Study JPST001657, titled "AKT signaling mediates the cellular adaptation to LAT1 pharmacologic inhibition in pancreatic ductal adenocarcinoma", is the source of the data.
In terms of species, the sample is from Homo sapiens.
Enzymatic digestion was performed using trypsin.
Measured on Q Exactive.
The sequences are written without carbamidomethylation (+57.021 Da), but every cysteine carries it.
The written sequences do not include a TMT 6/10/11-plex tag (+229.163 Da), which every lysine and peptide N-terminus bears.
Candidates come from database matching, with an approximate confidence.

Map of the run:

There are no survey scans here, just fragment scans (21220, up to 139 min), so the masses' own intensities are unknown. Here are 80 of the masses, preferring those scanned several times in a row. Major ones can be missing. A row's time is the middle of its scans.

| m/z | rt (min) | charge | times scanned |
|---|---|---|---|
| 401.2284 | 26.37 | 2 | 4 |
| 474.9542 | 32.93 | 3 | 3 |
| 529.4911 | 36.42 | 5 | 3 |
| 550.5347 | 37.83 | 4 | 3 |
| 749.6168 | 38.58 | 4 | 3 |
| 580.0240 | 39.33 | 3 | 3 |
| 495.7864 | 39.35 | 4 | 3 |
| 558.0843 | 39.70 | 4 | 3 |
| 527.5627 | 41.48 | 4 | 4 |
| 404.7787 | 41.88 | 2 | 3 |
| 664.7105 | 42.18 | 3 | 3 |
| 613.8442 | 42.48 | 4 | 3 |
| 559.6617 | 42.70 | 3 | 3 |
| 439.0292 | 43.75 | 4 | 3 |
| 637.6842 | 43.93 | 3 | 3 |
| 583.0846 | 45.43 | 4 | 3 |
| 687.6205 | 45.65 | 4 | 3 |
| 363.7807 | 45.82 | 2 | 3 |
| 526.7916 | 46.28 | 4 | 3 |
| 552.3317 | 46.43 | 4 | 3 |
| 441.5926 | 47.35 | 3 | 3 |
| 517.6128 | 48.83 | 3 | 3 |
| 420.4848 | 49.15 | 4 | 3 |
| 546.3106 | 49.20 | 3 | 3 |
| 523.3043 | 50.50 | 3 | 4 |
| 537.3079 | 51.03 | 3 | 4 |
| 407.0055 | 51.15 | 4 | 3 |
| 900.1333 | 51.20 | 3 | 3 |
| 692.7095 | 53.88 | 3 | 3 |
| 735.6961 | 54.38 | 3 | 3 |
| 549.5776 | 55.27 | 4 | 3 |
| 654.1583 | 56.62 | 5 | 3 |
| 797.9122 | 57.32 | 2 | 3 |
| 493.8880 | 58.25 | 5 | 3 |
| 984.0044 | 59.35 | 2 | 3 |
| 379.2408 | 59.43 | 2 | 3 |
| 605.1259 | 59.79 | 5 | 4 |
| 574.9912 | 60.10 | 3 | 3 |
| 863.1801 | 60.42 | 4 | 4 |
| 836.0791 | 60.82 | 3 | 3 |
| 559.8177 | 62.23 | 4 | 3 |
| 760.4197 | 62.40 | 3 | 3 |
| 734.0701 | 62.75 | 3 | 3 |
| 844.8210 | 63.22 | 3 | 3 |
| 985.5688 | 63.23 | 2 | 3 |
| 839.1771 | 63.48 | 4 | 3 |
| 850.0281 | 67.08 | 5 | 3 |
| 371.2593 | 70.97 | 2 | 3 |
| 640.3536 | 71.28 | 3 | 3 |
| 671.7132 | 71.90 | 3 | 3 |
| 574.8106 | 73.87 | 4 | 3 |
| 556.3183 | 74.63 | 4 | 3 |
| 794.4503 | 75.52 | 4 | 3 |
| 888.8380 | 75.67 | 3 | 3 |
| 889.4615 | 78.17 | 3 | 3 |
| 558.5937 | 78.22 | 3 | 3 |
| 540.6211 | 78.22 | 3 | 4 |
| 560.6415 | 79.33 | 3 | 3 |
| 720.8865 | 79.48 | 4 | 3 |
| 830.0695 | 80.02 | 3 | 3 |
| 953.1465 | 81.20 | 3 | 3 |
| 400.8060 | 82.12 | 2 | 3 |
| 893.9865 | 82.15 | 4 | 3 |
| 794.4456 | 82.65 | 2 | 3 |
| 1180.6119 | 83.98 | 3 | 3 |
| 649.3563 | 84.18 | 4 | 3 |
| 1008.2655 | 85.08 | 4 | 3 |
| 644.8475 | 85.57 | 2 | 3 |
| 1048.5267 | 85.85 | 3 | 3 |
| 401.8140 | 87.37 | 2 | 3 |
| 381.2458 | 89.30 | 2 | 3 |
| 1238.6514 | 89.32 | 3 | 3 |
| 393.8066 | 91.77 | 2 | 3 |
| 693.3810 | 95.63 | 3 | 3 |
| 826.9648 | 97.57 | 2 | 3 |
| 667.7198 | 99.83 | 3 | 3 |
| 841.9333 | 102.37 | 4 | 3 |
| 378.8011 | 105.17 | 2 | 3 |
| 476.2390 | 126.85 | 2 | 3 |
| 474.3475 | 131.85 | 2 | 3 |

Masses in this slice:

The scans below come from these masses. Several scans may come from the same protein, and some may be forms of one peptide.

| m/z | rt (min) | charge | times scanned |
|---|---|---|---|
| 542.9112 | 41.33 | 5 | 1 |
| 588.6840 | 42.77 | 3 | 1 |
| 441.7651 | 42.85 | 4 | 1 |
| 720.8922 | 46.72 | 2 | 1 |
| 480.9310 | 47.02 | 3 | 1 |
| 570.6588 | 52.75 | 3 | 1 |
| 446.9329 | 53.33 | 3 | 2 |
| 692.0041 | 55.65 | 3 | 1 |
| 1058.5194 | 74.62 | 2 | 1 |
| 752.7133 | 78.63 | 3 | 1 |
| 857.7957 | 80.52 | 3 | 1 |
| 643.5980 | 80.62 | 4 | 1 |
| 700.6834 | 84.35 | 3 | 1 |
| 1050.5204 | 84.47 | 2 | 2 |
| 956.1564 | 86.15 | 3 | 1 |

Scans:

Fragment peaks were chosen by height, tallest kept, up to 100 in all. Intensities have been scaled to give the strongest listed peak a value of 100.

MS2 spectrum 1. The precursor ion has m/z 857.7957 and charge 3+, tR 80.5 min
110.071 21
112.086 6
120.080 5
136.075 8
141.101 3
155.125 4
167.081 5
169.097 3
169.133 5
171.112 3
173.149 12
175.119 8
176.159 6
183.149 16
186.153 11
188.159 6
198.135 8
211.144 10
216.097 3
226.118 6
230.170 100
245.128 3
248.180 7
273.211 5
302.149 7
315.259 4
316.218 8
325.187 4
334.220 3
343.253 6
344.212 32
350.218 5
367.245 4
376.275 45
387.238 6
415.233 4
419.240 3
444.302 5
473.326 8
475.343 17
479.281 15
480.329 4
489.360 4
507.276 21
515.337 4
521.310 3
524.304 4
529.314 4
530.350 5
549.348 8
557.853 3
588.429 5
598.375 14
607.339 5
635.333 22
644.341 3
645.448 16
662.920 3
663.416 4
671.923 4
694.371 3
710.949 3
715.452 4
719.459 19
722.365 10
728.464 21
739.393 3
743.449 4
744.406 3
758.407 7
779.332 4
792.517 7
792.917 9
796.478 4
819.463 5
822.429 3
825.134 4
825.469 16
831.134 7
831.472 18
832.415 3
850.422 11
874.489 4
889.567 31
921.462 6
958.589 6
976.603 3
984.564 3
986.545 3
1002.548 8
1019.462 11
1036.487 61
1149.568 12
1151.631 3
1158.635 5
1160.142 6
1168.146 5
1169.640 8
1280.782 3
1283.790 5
Fragment ions: 112.086 = imm(R-NH3) | 120.080 = imm(F) | 136.075 = imm(Y) | 171.112 = int GI | 183.149 = int IP-CO | 211.144 = int IP | 216.097 = int QS | 230.170 = intact tag | 245.128 = int PF | 302.149 = int PFG | 316.218 = a1+ | 344.212 = b1+ | 367.245 = int PIR | 376.275 = y1+ | 415.233 = int PFGI | 475.343 = y2+ | 479.281 = a2+ | 480.329 = int IPIR | 507.276 = b2+ | 557.853 = y8-H3PO4++ | 588.429 = y3+ | 607.339 = a3+ | 635.333 = b3+ | 645.448 = y4+ | 662.920 = y10-H3PO4++ | 694.371 = a4+ | 719.459 = y11-H3PO4++ | 722.365 = b4+ | 758.407 = b11++ | 792.517 = y5+ | 792.917 = b12-H3PO4++ | 822.429 = a5+ | 825.134 = precursor-H3PO4+++ | 832.415 = b5-H2O+ | 850.422 = b5+ | 889.567 = y6+ | 921.462 = b6+ | 958.589 = y7-H3PO4+ | 1019.462 = b7-NH3+ | 1036.487 = b7+ | 1149.568 = b8+
Peptide call: NYQSQADIPIRS(ph)PFGIVK
How sure: 99%

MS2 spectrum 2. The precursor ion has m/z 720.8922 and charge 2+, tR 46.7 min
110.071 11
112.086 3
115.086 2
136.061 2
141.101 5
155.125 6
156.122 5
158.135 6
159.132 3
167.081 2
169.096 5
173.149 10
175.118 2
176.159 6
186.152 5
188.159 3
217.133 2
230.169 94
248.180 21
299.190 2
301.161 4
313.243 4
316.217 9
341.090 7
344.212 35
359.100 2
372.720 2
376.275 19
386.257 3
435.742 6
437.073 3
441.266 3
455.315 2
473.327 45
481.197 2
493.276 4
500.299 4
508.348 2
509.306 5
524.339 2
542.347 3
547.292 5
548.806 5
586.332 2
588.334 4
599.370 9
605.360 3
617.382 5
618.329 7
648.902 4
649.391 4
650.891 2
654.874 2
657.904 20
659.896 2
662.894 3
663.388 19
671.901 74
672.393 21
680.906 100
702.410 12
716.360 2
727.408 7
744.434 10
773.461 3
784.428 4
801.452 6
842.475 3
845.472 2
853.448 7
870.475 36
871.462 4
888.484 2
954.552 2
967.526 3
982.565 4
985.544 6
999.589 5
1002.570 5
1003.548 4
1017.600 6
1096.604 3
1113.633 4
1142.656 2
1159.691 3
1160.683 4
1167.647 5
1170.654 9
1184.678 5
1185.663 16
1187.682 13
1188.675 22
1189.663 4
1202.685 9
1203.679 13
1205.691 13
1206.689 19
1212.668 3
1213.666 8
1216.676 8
Fragment ions: 112.086 = imm(R-NH3) | 230.169 = intact tag | 316.217 = a1+ | 344.212 = b1+ | 372.720 = b4++ | 376.275 = y1+ | 435.742 = b6-H3PO4++ | 441.266 = b2+ | 455.315 = y2-H2O+ | 473.327 = y2+ | 500.299 = y7-H3PO4++ | 542.347 = y3-H3PO4+ | 588.334 = b3+ | 599.370 = y4-H3PO4+ | 671.901 = precursor-H3PO4++ | 727.408 = b4-NH3+ | 744.434 = b4+ | 773.461 = a5+ | 784.428 = b5-NH3+ | 801.452 = b5+ | 853.448 = y5+ | 870.475 = b6-H3PO4+ | 967.526 = b7-H3PO4+ | 999.589 = y7-H3PO4+
Peptide call: NPFRGS(ph)PK
How sure: 99%

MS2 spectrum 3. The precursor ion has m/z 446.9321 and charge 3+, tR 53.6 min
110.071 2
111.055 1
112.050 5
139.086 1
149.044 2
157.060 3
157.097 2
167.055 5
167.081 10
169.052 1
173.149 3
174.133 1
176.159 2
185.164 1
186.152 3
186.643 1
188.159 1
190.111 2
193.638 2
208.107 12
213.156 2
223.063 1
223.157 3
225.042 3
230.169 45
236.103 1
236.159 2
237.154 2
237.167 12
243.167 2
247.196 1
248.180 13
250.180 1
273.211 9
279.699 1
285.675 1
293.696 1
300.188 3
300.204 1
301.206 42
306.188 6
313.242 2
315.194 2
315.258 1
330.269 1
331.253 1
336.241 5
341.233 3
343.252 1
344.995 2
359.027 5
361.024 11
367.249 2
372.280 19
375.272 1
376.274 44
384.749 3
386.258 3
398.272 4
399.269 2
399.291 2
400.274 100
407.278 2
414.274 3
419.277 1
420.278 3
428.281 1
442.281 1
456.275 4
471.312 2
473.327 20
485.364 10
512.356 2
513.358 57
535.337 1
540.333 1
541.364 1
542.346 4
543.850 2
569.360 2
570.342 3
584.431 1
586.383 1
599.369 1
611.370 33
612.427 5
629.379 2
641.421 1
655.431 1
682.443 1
Fragment ions: 230.169 = intact tag | 237.167 = y2++ | 273.211 = a1+ | 301.206 = b1+ | 315.194 = y4-H3PO4++ | 372.280 = a2+ | 376.274 = y1+ | 400.274 = b2+ | 414.274 = precursor-H3PO4+++ | 473.327 = y2+ | 485.364 = a3+ | 513.358 = b3+ | 542.346 = y3-H3PO4+ | 584.431 = a4+ | 612.427 = b4+ | 629.379 = y4-H3PO4+
Peptide call: AVIVSS(ph)PK
How sure: 80%
Runners-up: AVIVS(ph)SPK, 20%

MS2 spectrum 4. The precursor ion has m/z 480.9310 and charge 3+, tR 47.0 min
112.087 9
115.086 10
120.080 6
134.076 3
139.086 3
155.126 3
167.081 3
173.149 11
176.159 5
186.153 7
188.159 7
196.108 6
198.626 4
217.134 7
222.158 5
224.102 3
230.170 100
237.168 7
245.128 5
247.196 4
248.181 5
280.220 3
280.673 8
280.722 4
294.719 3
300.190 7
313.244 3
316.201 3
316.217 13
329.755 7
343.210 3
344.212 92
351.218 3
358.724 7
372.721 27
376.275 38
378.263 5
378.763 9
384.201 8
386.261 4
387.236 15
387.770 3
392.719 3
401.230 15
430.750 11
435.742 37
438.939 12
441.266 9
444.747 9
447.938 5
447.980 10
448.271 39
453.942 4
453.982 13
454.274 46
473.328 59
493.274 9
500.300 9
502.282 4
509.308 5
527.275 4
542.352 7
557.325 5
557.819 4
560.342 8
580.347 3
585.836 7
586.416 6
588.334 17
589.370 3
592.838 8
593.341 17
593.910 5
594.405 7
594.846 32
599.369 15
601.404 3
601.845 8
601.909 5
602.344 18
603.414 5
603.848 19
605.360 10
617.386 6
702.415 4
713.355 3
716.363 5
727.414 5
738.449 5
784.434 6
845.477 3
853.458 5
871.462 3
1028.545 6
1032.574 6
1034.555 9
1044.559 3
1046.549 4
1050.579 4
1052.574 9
The same neutral mass as scan 2, at another charge and at about the same time. The peaks in common include scan 2's b1+, b2+, b3+, b4++, y1+ and y2+.
Fragment ions: 112.087 = imm(R-NH3) | 120.080 = imm(F) | 230.170 = intact tag | 237.168 = y2++ | 300.190 = y4-H3PO4++ | 316.217 = a1+ | 344.212 = b1+ | 372.721 = b4++ | 376.275 = y1+ | 392.719 = b5-NH3++ | 401.230 = b5++ | 435.742 = b6-H3PO4++ | 441.266 = b2+ | 448.271 = precursor-H3PO4+++ | 473.328 = y2+ | 500.300 = y7-H3PO4++ | 542.352 = y3-H3PO4+ | 560.342 = a3+ | 588.334 = b3+ | 599.369 = y4-H3PO4+ | 727.414 = b4-NH3+ | 784.434 = b5-NH3+
Peptide call: NPFRGS(ph)PK
How sure: 99%

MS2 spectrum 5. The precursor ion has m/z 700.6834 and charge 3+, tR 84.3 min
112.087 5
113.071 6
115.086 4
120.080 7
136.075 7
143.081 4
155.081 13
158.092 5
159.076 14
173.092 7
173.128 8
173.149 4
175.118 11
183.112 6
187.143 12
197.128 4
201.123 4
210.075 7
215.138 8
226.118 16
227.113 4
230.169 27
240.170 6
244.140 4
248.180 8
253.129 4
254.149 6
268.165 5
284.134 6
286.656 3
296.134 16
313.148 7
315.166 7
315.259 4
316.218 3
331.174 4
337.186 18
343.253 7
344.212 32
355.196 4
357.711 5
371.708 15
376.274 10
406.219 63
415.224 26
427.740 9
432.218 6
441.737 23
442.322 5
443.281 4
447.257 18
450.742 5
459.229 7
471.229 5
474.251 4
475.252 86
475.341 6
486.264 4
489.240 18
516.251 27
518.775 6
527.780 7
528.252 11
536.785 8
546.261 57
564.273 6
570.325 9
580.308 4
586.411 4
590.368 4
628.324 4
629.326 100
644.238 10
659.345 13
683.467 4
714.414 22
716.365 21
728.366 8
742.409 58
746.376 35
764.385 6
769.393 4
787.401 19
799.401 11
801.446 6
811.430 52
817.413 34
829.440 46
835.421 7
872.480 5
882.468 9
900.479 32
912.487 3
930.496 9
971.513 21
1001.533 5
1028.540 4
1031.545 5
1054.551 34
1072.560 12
Fragment ions: 112.087 = imm(R-NH3) | 115.086 = int AA-CO | 143.081 = int AA | 155.081 = int PG | 158.092 = y1-NH3+ | 159.076 = int SA | 173.092 = int AT | 173.128 = int LS-CO | 175.118 = y1+ | 183.112 = int LS-H2O | 187.143 = int TL-CO | 197.128 = int TL-H2O | 201.123 = int LS | 215.138 = int TL | 230.169 = intact tag | 244.140 = y2-H3PO4+ | 268.165 = int PGL | 315.166 = int SLGG | 316.218 = a1+ | 331.174 = y3-H3PO4+ | 344.212 = b1+ | 355.196 = int PGLS | 432.218 = y4-H3PO4+ | 447.257 = a2+ | 475.252 = b2+ | 489.240 = y5-H3PO4+ | 546.261 = y6-H3PO4+ | 629.326 = b4+ | 644.238 = y6+ | 659.345 = y7-H3PO4+ | 714.414 = a5+ | 742.409 = b5+ | 746.376 = y8-H3PO4+ | 801.446 = a6+ | 811.430 = b6-H2O+ | 817.413 = y9-H3PO4+ | 829.440 = b6+ | 872.480 = a7+ | 882.468 = b7-H2O+ | 900.479 = b7+ | 930.496 = y10-H3PO4+ | 971.513 = b8+ | 1031.545 = y11-H3PO4+ | 1054.551 = b9-H2O+ | 1072.560 = b9+
Peptide call: NMPGLSAATLASLGGTSS(ph)R
How sure: 85%
Runners-up: NMPGLSAATLASLGGTS(ph)SR, 10%

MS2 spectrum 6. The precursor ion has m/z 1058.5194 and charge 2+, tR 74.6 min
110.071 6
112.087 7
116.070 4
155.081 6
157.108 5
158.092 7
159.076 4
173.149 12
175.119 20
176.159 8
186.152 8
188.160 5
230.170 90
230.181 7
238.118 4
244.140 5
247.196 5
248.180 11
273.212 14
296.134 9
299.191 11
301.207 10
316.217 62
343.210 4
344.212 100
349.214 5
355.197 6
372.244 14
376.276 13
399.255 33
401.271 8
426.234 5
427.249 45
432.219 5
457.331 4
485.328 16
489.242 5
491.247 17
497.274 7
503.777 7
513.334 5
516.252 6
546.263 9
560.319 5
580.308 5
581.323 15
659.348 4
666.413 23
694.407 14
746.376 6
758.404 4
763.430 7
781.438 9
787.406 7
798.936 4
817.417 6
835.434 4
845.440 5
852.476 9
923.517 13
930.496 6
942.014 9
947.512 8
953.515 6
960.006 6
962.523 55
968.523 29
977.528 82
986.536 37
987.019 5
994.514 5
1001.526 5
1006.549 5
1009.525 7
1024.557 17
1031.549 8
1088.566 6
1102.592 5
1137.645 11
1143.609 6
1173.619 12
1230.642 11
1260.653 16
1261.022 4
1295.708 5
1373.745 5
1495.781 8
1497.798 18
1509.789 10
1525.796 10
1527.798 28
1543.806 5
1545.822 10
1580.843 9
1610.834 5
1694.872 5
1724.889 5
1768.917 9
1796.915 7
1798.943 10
Against scan 5, this peptide measures about 16.00 Da heavier. The peaks in common include scan 5's b1+ and y1+. Shifted by that mass: scan 5's b2+ to 491.247, b5+ to 758.404, b6+ to 845.440, b9+ to 1088.566.
Fragment ions: 112.087 = imm(R-NH3) | 157.108 = y1-H2O+ | 158.092 = y1-NH3+ | 175.119 = y1+ | 230.170 = intact tag | 244.140 = y2-H3PO4+ | 316.217 = a1+ | 344.212 = b1+ | 355.197 = int PGLS | 426.234 = int PGLSA | 427.249 = b2-CH4SO+ | 432.219 = y4-H3PO4+ | 489.242 = y5-H3PO4+ | 491.247 = b2+ | 497.274 = int PGLSAA | 546.263 = y6-H3PO4+ | 581.323 = b4-CH4SO+ | 659.348 = y7-H3PO4+ | 694.407 = b5-CH4SO+ | 746.376 = y8-H3PO4+ | 758.404 = b5+ | 781.438 = b6-CH4SO+ | 817.417 = y9-H3PO4+ | 845.440 = b6+ | 852.476 = b7-CH4SO+ | 923.517 = b8-CH4SO+ | 930.496 = y10-H3PO4+ | 1009.525 = precursor-H3PO4++ | 1024.557 = b9-CH4SO+ | 1031.549 = y11-H3PO4+ | 1088.566 = b9+ | 1102.592 = y12-H3PO4+ | 1137.645 = b10-CH4SO+ | 1173.619 = y13-H3PO4+ | 1260.653 = y14-H3PO4+ | 1295.708 = b12-CH4SO+ | 1373.745 = y15-H3PO4+ | 1527.798 = y17-H3PO4+
Peptide call: NM(ox)PGLSAATLASLGGTSS(ph)R
How sure: 90%
Runners-up: NM(ox)PGLSAATLASLGGTS(ph)SR, 5%

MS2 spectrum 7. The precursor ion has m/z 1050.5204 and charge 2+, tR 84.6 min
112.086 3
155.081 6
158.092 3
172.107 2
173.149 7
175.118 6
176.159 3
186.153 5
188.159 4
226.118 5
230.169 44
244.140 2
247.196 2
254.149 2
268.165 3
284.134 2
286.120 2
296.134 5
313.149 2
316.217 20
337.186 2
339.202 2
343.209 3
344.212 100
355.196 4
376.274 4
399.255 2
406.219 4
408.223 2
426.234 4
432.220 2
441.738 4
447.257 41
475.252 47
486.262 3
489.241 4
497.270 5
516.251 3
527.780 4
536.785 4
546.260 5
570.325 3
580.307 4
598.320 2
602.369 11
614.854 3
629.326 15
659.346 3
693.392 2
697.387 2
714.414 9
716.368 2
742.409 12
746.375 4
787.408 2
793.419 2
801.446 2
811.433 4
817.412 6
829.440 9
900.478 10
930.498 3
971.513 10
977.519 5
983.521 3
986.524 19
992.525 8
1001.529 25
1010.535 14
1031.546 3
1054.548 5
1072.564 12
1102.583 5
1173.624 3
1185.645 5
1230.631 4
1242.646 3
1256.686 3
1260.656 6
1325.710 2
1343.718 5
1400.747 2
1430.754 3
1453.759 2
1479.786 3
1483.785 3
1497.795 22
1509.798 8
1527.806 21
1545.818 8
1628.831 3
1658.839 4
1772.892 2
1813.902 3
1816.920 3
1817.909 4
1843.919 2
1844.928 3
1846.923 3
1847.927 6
The same neutral mass as scan 5, in a different charge state and at about the same time. Shared peaks include that scan's b2+, b4+, b5+, b6+, b7+, b8+, b9+ and y1+.
Fragment ions: 112.086 = imm(R-NH3) | 155.081 = int PG | 158.092 = y1-NH3+ | 175.118 = y1+ | 230.169 = intact tag | 244.140 = y2-H3PO4+ | 268.165 = int PGL | 286.120 = int MPG | 316.217 = a1+ | 344.212 = b1+ | 355.196 = int PGLS | 426.234 = int PGLSA | 432.220 = y4-H3PO4+ | 447.257 = a2+ | 475.252 = b2+ | 489.241 = y5-H3PO4+ | 497.270 = int PGLSAA | 546.260 = y6-H3PO4+ | 629.326 = b4+ | 659.346 = y7-H3PO4+ | 714.414 = a5+ | 742.409 = b5+ | 746.375 = y8-H3PO4+ | 801.446 = a6+ | 811.433 = b6-H2O+ | 817.412 = y9-H3PO4+ | 829.440 = b6+ | 900.478 = b7+ | 930.498 = y10-H3PO4+ | 971.513 = b8+ | 1001.529 = precursor-H3PO4++ | 1031.546 = y11-H3PO4+ | 1054.548 = b9-H2O+ | 1072.564 = b9+ | 1102.583 = y12-H3PO4+ | 1173.624 = y13-H3PO4+ | 1185.645 = b10+ | 1256.686 = b11+ | 1260.656 = y14-H3PO4+ | 1325.710 = b12-H2O+ | 1343.718 = b12+ | 1430.754 = y16-H3PO4+ | 1527.806 = y17-H3PO4+ | 1658.839 = y18-H3PO4+
Peptide call: NMPGLSAATLASLGGTSS(ph)R
How sure: 80%
Runners-up: NMPGLSAATLASLGGTS(ph)SR, 10%; NMPGLSAATLASLGGT(ph)SSR, 10%

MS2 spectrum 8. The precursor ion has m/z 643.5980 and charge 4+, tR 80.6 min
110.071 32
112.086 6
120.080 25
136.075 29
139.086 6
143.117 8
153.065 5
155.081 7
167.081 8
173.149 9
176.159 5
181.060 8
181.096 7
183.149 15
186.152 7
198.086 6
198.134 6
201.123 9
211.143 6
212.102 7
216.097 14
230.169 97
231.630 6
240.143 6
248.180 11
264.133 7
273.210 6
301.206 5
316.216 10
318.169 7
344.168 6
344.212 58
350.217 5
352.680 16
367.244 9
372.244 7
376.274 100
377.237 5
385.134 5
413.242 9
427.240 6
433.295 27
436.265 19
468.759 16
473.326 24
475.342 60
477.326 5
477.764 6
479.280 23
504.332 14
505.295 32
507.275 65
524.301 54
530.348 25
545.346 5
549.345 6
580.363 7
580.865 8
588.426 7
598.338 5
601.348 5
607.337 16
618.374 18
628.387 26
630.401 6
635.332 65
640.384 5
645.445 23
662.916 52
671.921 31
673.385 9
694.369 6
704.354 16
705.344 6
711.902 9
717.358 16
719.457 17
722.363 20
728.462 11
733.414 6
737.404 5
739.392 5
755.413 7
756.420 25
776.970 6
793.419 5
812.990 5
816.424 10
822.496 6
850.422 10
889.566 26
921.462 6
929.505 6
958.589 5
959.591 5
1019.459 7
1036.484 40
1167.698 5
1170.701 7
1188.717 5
The same neutral mass as scan 1, at another charge and at about the same time. Shared peaks include scan 1's b5+, b6+, b7+, y1+, y2+, y3+, y4+ and y6+.
Fragment ions: 112.086 = imm(R-NH3) | 120.080 = imm(F) | 136.075 = imm(Y) | 183.149 = int IP-CO | 198.086 = int QS-H2O | 211.143 = int IP | 216.097 = int QS | 230.169 = intact tag | 316.216 = a1+ | 344.212 = b1+ | 367.244 = int PIR | 376.274 = y1+ | 475.342 = y2+ | 479.280 = a2+ | 507.275 = b2+ | 588.426 = y3+ | 607.337 = a3+ | 635.332 = b3+ | 645.445 = y4+ | 662.916 = y10-H3PO4++ | 694.369 = a4+ | 704.354 = b4-H2O+ | 705.344 = b4-NH3+ | 711.902 = y10++ | 719.457 = y11-H3PO4++ | 722.363 = b4+ | 776.970 = y12-H3PO4++ | 850.422 = b5+ | 889.566 = y6+ | 921.462 = b6+ | 958.589 = y7-H3PO4+ | 959.591 = y7-H3PO4+ M+1 | 1019.459 = b7-NH3+ | 1036.484 = b7+
Peptide call: NYQSQADIPIRS(ph)PFGIVK
How sure: 99%

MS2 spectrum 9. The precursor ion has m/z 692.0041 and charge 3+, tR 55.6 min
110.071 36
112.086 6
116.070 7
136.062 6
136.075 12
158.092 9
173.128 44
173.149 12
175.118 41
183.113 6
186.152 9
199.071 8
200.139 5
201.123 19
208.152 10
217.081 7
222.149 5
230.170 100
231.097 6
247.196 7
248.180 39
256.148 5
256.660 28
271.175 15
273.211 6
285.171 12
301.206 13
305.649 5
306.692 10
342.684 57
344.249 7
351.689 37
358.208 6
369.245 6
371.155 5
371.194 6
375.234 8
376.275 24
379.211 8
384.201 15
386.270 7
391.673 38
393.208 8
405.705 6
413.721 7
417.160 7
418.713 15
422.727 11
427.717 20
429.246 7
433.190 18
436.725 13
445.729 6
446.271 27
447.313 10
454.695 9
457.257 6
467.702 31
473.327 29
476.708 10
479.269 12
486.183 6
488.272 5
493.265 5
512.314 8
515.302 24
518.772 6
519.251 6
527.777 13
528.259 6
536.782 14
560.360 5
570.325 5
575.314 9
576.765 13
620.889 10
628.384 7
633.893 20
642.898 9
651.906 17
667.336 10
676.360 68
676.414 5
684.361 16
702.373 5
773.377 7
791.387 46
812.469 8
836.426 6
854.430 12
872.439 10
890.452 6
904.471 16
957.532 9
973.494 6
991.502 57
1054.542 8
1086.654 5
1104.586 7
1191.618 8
Fragment ions: 112.086 = imm(R-NH3) | 158.092 = y1-NH3+ | 173.128 = int SI-CO | 175.118 = y1+ | 183.113 = int SI-H2O | 199.071 = int DT-H2O | 201.123 = int SI | 217.081 = int DT | 222.149 = b2++ | 230.170 = intact tag | 231.097 = int TE | 256.660 = b3-H3PO4++ | 271.175 = y2-NH3+ | 285.171 = b4-H3PO4++ | 305.649 = b3++ | 342.684 = b5-H3PO4++ | 358.208 = y3-NH3+ | 375.234 = y3+ | 386.270 = b1+ | 391.673 = b5++ | 393.208 = b6-H3PO4++ | 417.160 = int DTEA | 429.246 = y4-NH3+ | 433.190 = b6-H2O++ | 436.725 = b7-H3PO4++ | 446.271 = y4+ | 476.708 = b7-H2O++ | 493.265 = b8-H3PO4++ | 512.314 = b3-H3PO4+ | 536.782 = b9-H3PO4++ | 575.314 = y5+ | 576.765 = b9-H2O++ | 676.360 = y6+ | 684.361 = b5-H3PO4+ | 773.377 = y7-H2O+ | 791.387 = y7+ | 872.439 = b7-H3PO4+ | 904.471 = y8+ | 973.494 = y9-H2O+ | 991.502 = y9+ | 1104.586 = y10+ | 1191.618 = y11+
Peptide call: RGS(ph)GDTSISIDTEASIR
How sure: 99%

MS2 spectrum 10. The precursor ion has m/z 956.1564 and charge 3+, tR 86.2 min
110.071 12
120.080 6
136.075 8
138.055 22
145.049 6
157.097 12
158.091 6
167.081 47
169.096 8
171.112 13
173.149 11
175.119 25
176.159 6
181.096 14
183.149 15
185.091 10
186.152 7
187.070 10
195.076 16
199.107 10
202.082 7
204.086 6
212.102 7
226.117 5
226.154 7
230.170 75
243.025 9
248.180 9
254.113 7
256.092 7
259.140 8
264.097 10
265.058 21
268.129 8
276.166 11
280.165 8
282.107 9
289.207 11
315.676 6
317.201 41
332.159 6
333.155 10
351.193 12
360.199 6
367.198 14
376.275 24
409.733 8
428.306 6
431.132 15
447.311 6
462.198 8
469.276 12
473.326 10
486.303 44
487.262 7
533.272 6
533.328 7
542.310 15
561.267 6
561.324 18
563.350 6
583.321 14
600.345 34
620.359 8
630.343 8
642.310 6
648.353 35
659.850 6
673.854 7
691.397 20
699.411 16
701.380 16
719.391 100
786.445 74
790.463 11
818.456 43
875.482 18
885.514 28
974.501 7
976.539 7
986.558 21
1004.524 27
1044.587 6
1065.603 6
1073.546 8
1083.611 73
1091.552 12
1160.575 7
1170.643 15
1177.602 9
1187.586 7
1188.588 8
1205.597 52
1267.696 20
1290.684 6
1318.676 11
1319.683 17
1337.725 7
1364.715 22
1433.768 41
Fragment ions: nothing assigned
Peptide call: no reliable match

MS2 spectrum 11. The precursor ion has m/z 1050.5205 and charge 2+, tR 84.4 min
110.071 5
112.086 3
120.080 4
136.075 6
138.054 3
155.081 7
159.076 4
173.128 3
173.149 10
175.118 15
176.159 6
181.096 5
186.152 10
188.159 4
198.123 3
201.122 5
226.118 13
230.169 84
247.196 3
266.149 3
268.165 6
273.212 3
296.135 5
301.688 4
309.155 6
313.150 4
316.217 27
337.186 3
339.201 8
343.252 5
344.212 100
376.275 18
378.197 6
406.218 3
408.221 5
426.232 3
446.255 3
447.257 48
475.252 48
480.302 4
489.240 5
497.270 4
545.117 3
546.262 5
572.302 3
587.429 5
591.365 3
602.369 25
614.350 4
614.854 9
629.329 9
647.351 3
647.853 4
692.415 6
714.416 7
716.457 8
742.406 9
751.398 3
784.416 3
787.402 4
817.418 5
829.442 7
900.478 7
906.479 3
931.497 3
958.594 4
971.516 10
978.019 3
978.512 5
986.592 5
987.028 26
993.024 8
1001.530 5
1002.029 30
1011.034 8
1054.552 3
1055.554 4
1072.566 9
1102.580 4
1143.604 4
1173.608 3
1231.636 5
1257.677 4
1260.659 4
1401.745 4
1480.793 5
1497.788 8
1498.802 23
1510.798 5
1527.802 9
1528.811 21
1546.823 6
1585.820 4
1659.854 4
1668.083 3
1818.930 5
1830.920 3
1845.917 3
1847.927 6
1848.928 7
Fragment ions: 112.086 = imm(R-NH3) | 175.118 = y1+ | 230.169 = intact tag | 268.165 = int PGL | 316.217 = a1+ | 344.212 = b1+ | 426.232 = int PGLSA | 447.257 = a2+ | 475.252 = b2+ | 489.240 = y5-H3PO4+ | 497.270 = int PGLSAA | 546.262 = y6-H3PO4+ | 572.302 = b3+ | 629.329 = b4+ | 714.416 = a5+ | 742.406 = b5+ | 817.418 = y9-H3PO4+ | 829.442 = b6+ | 900.478 = b7+ | 971.516 = b8+ | 1001.530 = precursor-H3PO4++ | 1054.552 = b9-H2O+ | 1055.554 = b9-H2O+ M+1 | 1072.566 = b9+ | 1102.580 = y12-H3PO4+ | 1173.608 = y13-H3PO4+ | 1260.659 = y14-H3PO4+ | 1527.802 = y17-H3PO4+
Peptide call: NMPGLSAATLASLGGTSS(ph)R
How sure: 50%
Runners-up: NMPGLSAATLASLGGTS(ph)SR, 30%; NMPGLSAATLASLGGT(ph)SSR, 20%

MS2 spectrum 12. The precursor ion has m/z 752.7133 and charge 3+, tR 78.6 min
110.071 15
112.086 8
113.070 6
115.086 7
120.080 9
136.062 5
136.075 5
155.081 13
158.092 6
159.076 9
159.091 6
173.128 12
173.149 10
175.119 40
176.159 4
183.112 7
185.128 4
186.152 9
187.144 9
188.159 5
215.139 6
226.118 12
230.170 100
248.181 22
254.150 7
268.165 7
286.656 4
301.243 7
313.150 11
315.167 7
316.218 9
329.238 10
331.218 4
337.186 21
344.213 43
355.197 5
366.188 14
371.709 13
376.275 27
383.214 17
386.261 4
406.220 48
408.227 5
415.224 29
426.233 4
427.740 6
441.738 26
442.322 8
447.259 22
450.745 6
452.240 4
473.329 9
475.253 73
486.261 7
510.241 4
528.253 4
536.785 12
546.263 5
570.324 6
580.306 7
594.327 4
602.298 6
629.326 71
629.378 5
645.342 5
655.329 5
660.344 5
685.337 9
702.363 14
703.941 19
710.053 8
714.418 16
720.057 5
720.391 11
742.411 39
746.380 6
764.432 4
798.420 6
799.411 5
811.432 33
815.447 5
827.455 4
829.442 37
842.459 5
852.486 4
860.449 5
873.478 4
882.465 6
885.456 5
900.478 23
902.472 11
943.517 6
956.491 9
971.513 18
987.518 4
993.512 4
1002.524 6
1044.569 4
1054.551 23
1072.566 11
Fragment ions: 112.086 = imm(R-NH3) | 158.092 = y1-NH3+ | 175.119 = y1+ | 230.170 = intact tag | 268.165 = int PGL | 315.167 = int SLGG | 316.218 = a1+ | 331.218 = y2+ | 344.213 = b1+ | 355.197 = int PGLS | 408.227 = y8-H3PO4++ | 426.233 = int PGLSA | 447.259 = a2+ | 475.253 = b2+ | 594.327 = y12-H3PO4++ | 629.326 = b4+ | 645.342 = y6-H3PO4+ | 702.363 = y7-H3PO4+ | 714.418 = a5+ | 720.057 = precursor-H3PO4+++ | 720.391 = precursor-H3PO4+++ M+1 | 742.411 = b5+ | 811.432 = b6-H2O+ | 815.447 = y8-H3PO4+ | 829.442 = b6+ | 842.459 = y18-H3PO4++ | 882.465 = b7-H2O+ | 900.478 = b7+ | 902.472 = y9-H3PO4+ | 943.517 = a8+ | 971.513 = b8+ | 1044.569 = a9+ | 1054.551 = b9-H2O+ | 1072.566 = b9+
Peptide call: NMPGLSAATLASLGGTSS(ph)RR
How sure: 35%
Runners-up: NMPGLSAATLASLGGTS(ph)SRR, 30%; NMPGLSAATLASLGGT(ph)SSRR, 20%

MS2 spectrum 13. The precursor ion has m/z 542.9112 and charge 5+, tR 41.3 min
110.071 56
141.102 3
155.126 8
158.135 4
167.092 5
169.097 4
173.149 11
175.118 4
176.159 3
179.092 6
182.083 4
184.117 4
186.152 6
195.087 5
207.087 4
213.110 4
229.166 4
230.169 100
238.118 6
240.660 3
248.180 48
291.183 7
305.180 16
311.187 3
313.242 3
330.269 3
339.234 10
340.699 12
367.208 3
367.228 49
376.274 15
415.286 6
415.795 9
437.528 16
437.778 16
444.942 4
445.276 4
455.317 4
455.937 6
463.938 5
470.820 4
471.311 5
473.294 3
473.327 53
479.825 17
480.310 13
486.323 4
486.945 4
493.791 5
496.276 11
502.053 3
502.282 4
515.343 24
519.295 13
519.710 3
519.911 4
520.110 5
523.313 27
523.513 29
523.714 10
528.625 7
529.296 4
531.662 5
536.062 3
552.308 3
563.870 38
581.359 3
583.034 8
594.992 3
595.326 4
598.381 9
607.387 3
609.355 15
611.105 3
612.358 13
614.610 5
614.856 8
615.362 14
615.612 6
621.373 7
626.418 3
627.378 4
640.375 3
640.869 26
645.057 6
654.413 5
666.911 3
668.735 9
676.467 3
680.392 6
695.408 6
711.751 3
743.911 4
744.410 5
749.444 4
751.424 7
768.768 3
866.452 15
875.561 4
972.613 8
Fragment ions: 110.071 = imm(H) | 141.102 = int PA-CO | 167.092 = int GH-CO | 169.097 = int PA | 184.117 = b1++ | 195.087 = int GH | 230.169 = intact tag | 240.660 = b2++ | 305.180 = b3++ | 339.234 = a1+ | 340.699 = b4++ | 367.208 = b5-H2O++ | 367.228 = b1+ | 376.274 = y1+ | 415.286 = int KG | 415.795 = y3++ | 455.317 = y2-H2O+ | 471.311 = y4-NH3++ | 473.294 = int DK | 473.327 = y2+ | 479.825 = y4++ | 480.310 = b2+ | 486.323 = int QK | 515.343 = y5++ | 523.313 = precursor-H3PO4^5 | 523.513 = precursor-H3PO4^5 M+1 | 523.714 = precursor-H3PO4^5 M+2 | 563.870 = y6++ | 581.359 = a3+ | 598.381 = y7-H3PO4++ | 609.355 = b3+ | 612.358 = b7++ | 615.362 = int AADK | 640.869 = b8++ | 654.413 = int PAQK | 666.911 = y8-H3PO4++ | 680.392 = b4+ | 743.911 = b10-H3PO4++ | 744.410 = y9++ | 751.424 = b5+ | 866.452 = b6+
Peptide call: HLEAADKGHS(ph)PAQKPK
How sure: 99%

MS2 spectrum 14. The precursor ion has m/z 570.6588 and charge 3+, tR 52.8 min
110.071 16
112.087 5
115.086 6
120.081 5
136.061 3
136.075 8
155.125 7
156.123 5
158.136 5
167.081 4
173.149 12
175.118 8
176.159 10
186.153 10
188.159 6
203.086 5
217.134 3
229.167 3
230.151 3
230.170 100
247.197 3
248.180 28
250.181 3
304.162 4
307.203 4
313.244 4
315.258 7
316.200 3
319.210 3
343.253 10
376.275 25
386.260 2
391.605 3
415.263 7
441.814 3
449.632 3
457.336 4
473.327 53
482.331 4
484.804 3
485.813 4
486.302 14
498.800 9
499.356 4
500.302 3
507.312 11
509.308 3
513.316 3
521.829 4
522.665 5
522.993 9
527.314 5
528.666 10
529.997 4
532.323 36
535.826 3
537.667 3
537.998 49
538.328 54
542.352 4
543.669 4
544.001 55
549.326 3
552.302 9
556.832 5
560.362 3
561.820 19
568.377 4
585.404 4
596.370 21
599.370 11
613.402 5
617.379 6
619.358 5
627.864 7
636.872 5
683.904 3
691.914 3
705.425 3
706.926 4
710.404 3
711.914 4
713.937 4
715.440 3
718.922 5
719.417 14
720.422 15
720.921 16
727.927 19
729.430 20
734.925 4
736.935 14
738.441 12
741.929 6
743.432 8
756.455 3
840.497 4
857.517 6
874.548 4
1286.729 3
Against scan 4, the neutral mass is about 269.18 Da heavier. Shared peaks include scan 4's y1+ and y2+. Moved by the same mass, divided by the ion's charge: that scan's b1+ to 613.402 (b3+ here), b3+ to 857.517 (b5+ here), b4++ to 507.312 (b6++ here), b5++ to 535.826 (b7++ here).
Fragment ions: 112.087 = imm(R-NH3) | 120.081 = imm(F) | 230.170 = intact tag | 250.181 = b2++ | 307.203 = b3++ | 315.258 = a1+ | 343.253 = b1+ | 376.275 = y1+ | 473.327 = y2+ | 482.331 = b2-NH3+ | 498.800 = b6-NH3++ | 499.356 = b2+ | 500.302 = y7-H3PO4++ | 507.312 = b6++ | 527.314 = b7-NH3++ | 535.826 = b7++ | 537.998 = precursor-H3PO4+++ | 538.328 = precursor-H3PO4+++ M+1 | 542.352 = y3-H3PO4+ | 585.404 = a3+ | 596.370 = b3-NH3+ | 599.370 = y4-H3PO4+ | 613.402 = b3+ | 840.497 = b5-NH3+ | 857.517 = b5+
Peptide call: IRNPFRGS(ph)PK
How sure: 99%

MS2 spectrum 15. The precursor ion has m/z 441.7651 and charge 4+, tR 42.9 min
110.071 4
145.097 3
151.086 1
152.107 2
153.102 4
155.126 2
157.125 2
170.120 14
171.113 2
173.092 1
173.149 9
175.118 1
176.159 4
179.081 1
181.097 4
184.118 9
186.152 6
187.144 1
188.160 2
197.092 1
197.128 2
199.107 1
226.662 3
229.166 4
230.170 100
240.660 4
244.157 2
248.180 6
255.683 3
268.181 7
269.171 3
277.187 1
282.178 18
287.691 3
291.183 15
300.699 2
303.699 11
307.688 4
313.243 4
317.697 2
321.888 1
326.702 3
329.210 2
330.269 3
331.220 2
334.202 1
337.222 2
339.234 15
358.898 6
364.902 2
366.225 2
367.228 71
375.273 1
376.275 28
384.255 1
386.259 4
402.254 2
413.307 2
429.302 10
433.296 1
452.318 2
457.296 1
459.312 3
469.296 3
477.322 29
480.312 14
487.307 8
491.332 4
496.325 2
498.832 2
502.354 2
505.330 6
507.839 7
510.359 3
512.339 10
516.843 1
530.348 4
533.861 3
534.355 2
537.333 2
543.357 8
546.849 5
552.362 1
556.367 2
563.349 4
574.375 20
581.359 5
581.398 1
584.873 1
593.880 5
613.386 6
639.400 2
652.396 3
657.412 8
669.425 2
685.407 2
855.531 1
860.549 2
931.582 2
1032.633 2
Fragment ions: 110.071 = imm(H) | 145.097 = int TA-CO | 171.113 = int PT-CO | 173.092 = int TA | 181.097 = int PT-H2O | 184.118 = b1++ | 199.107 = int PT | 230.170 = intact tag | 240.660 = b2++ | 282.178 = b3-H2O++ | 287.691 = y3++ | 291.183 = b3++ | 317.697 = b4-H2O++ | 326.702 = b4++ | 329.210 = y4-H3PO4++ | 337.222 = b5+++ | 339.234 = a1+ | 367.228 = b1+ | 376.275 = y1+ | 429.302 = int AK | 452.318 = a2+ | 459.312 = y2-H2O+ | 477.322 = y2+ | 480.312 = b2+ | 496.325 = b5-H2O++ | 505.330 = b5++ | 507.839 = y5-H3PO4++ | 512.339 = int TAK-H2O | 530.348 = int TAK | 543.357 = y6-H3PO4++ | 546.849 = b6-H3PO4++ | 556.367 = y3-H2O+ | 563.349 = b3-H2O+ | 574.375 = y3+ | 581.359 = b3+ | 593.880 = y7-H3PO4++ | 652.396 = b4+ | 657.412 = y4-H3PO4+
Peptide call: HLTAKT(ph)PTK
How sure: 99%

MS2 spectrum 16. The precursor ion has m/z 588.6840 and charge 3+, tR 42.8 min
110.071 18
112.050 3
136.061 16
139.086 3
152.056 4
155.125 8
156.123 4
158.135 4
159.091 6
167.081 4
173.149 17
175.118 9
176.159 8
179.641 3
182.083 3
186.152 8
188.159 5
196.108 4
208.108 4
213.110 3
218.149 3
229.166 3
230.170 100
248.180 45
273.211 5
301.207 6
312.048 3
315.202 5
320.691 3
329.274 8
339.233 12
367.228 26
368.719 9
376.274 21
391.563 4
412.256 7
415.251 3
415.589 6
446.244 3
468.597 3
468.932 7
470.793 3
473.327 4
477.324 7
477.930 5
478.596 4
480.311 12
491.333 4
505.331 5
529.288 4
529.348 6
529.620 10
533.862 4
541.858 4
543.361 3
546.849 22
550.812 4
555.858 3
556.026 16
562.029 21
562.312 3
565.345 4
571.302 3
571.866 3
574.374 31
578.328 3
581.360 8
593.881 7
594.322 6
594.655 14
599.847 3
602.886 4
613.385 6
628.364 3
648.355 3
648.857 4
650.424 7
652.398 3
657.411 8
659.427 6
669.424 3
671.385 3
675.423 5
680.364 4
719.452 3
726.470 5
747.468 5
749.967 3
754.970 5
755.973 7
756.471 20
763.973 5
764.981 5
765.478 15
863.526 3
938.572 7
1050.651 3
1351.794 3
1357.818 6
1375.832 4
Same neutral mass as scan 15, at another charge and at about the same time. Recurring here: scan 15's b1+, b2+, b3+, b4+, b5++, y1+, y2+ and y3+.
Fragment ions: 110.071 = imm(H) | 230.170 = intact tag | 339.233 = a1+ | 367.228 = b1+ | 376.274 = y1+ | 477.324 = y2+ | 480.311 = b2+ | 505.331 = b5++ | 543.361 = y6-H3PO4++ | 546.849 = b6-H3PO4++ | 556.026 = precursor-H3PO4+++ | 574.374 = y3+ | 581.360 = b3+ | 593.881 = y7-H3PO4++ | 650.424 = y8-H3PO4++ | 652.398 = b4+ | 657.411 = y4-H3PO4+
Peptide call: HLTAKT(ph)PTK
How sure: 99%

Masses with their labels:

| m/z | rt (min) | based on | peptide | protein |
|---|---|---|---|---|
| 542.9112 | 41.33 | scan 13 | HLEAADKGHS(ph)PAQKPK | ZNF638 |
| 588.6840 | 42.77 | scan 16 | HLTAKT(ph)PTK | ZNF638 |
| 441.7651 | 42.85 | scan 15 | HLTAKT(ph)PTK | ZNF638 |
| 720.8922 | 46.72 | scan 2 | NPFRGS(ph)PK | ZNF638 |
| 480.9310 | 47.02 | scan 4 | NPFRGS(ph)PK | ZNF638 |
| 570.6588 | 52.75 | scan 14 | IRNPFRGS(ph)PK | ZNF638 |
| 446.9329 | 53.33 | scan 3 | AVIVSS(ph)PK (site uncertain) | ZNF638 |
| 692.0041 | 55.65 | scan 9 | RGS(ph)GDTSISIDTEASIR | LRRFIP1 |
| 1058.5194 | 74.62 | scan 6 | NM(ox)PGLSAATLASLGGTSS(ph)R (site uncertain) | LRRFIP1 |
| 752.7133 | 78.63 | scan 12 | NMPGLSAATLASLGGTSS(ph)RR (site uncertain) | LRRFIP1 |
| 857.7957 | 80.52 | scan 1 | NYQSQADIPIRS(ph)PFGIVK | ZNF638 |
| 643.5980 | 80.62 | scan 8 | NYQSQADIPIRS(ph)PFGIVK | ZNF638 |
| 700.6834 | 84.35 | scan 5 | NMPGLSAATLASLGGTSS(ph)R (site uncertain) | LRRFIP1 |
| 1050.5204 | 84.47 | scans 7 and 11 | NMPGLSAATLASLGGTSS(ph)R (site uncertain) | LRRFIP1 |
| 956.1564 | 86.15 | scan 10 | unknown | - |

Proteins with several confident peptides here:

- Scans 1, 2, 3, 4, 8, 13, 14, 15 and 16: 6 peptides of Zinc finger protein 638 (ZNF638, Q14966). These scans cover residues 372-389, 545-554, 596-611, 1396-1403 and 1846-1854 of its 1978 residues.
- Scans 5, 6, 7, 9, 11 and 12: 3 peptides of Leucine-rich repeat flightless-interacting protein 1 (LRRFIP1, Q32MZ4). These scans cover residues 99-134 of its 808 residues.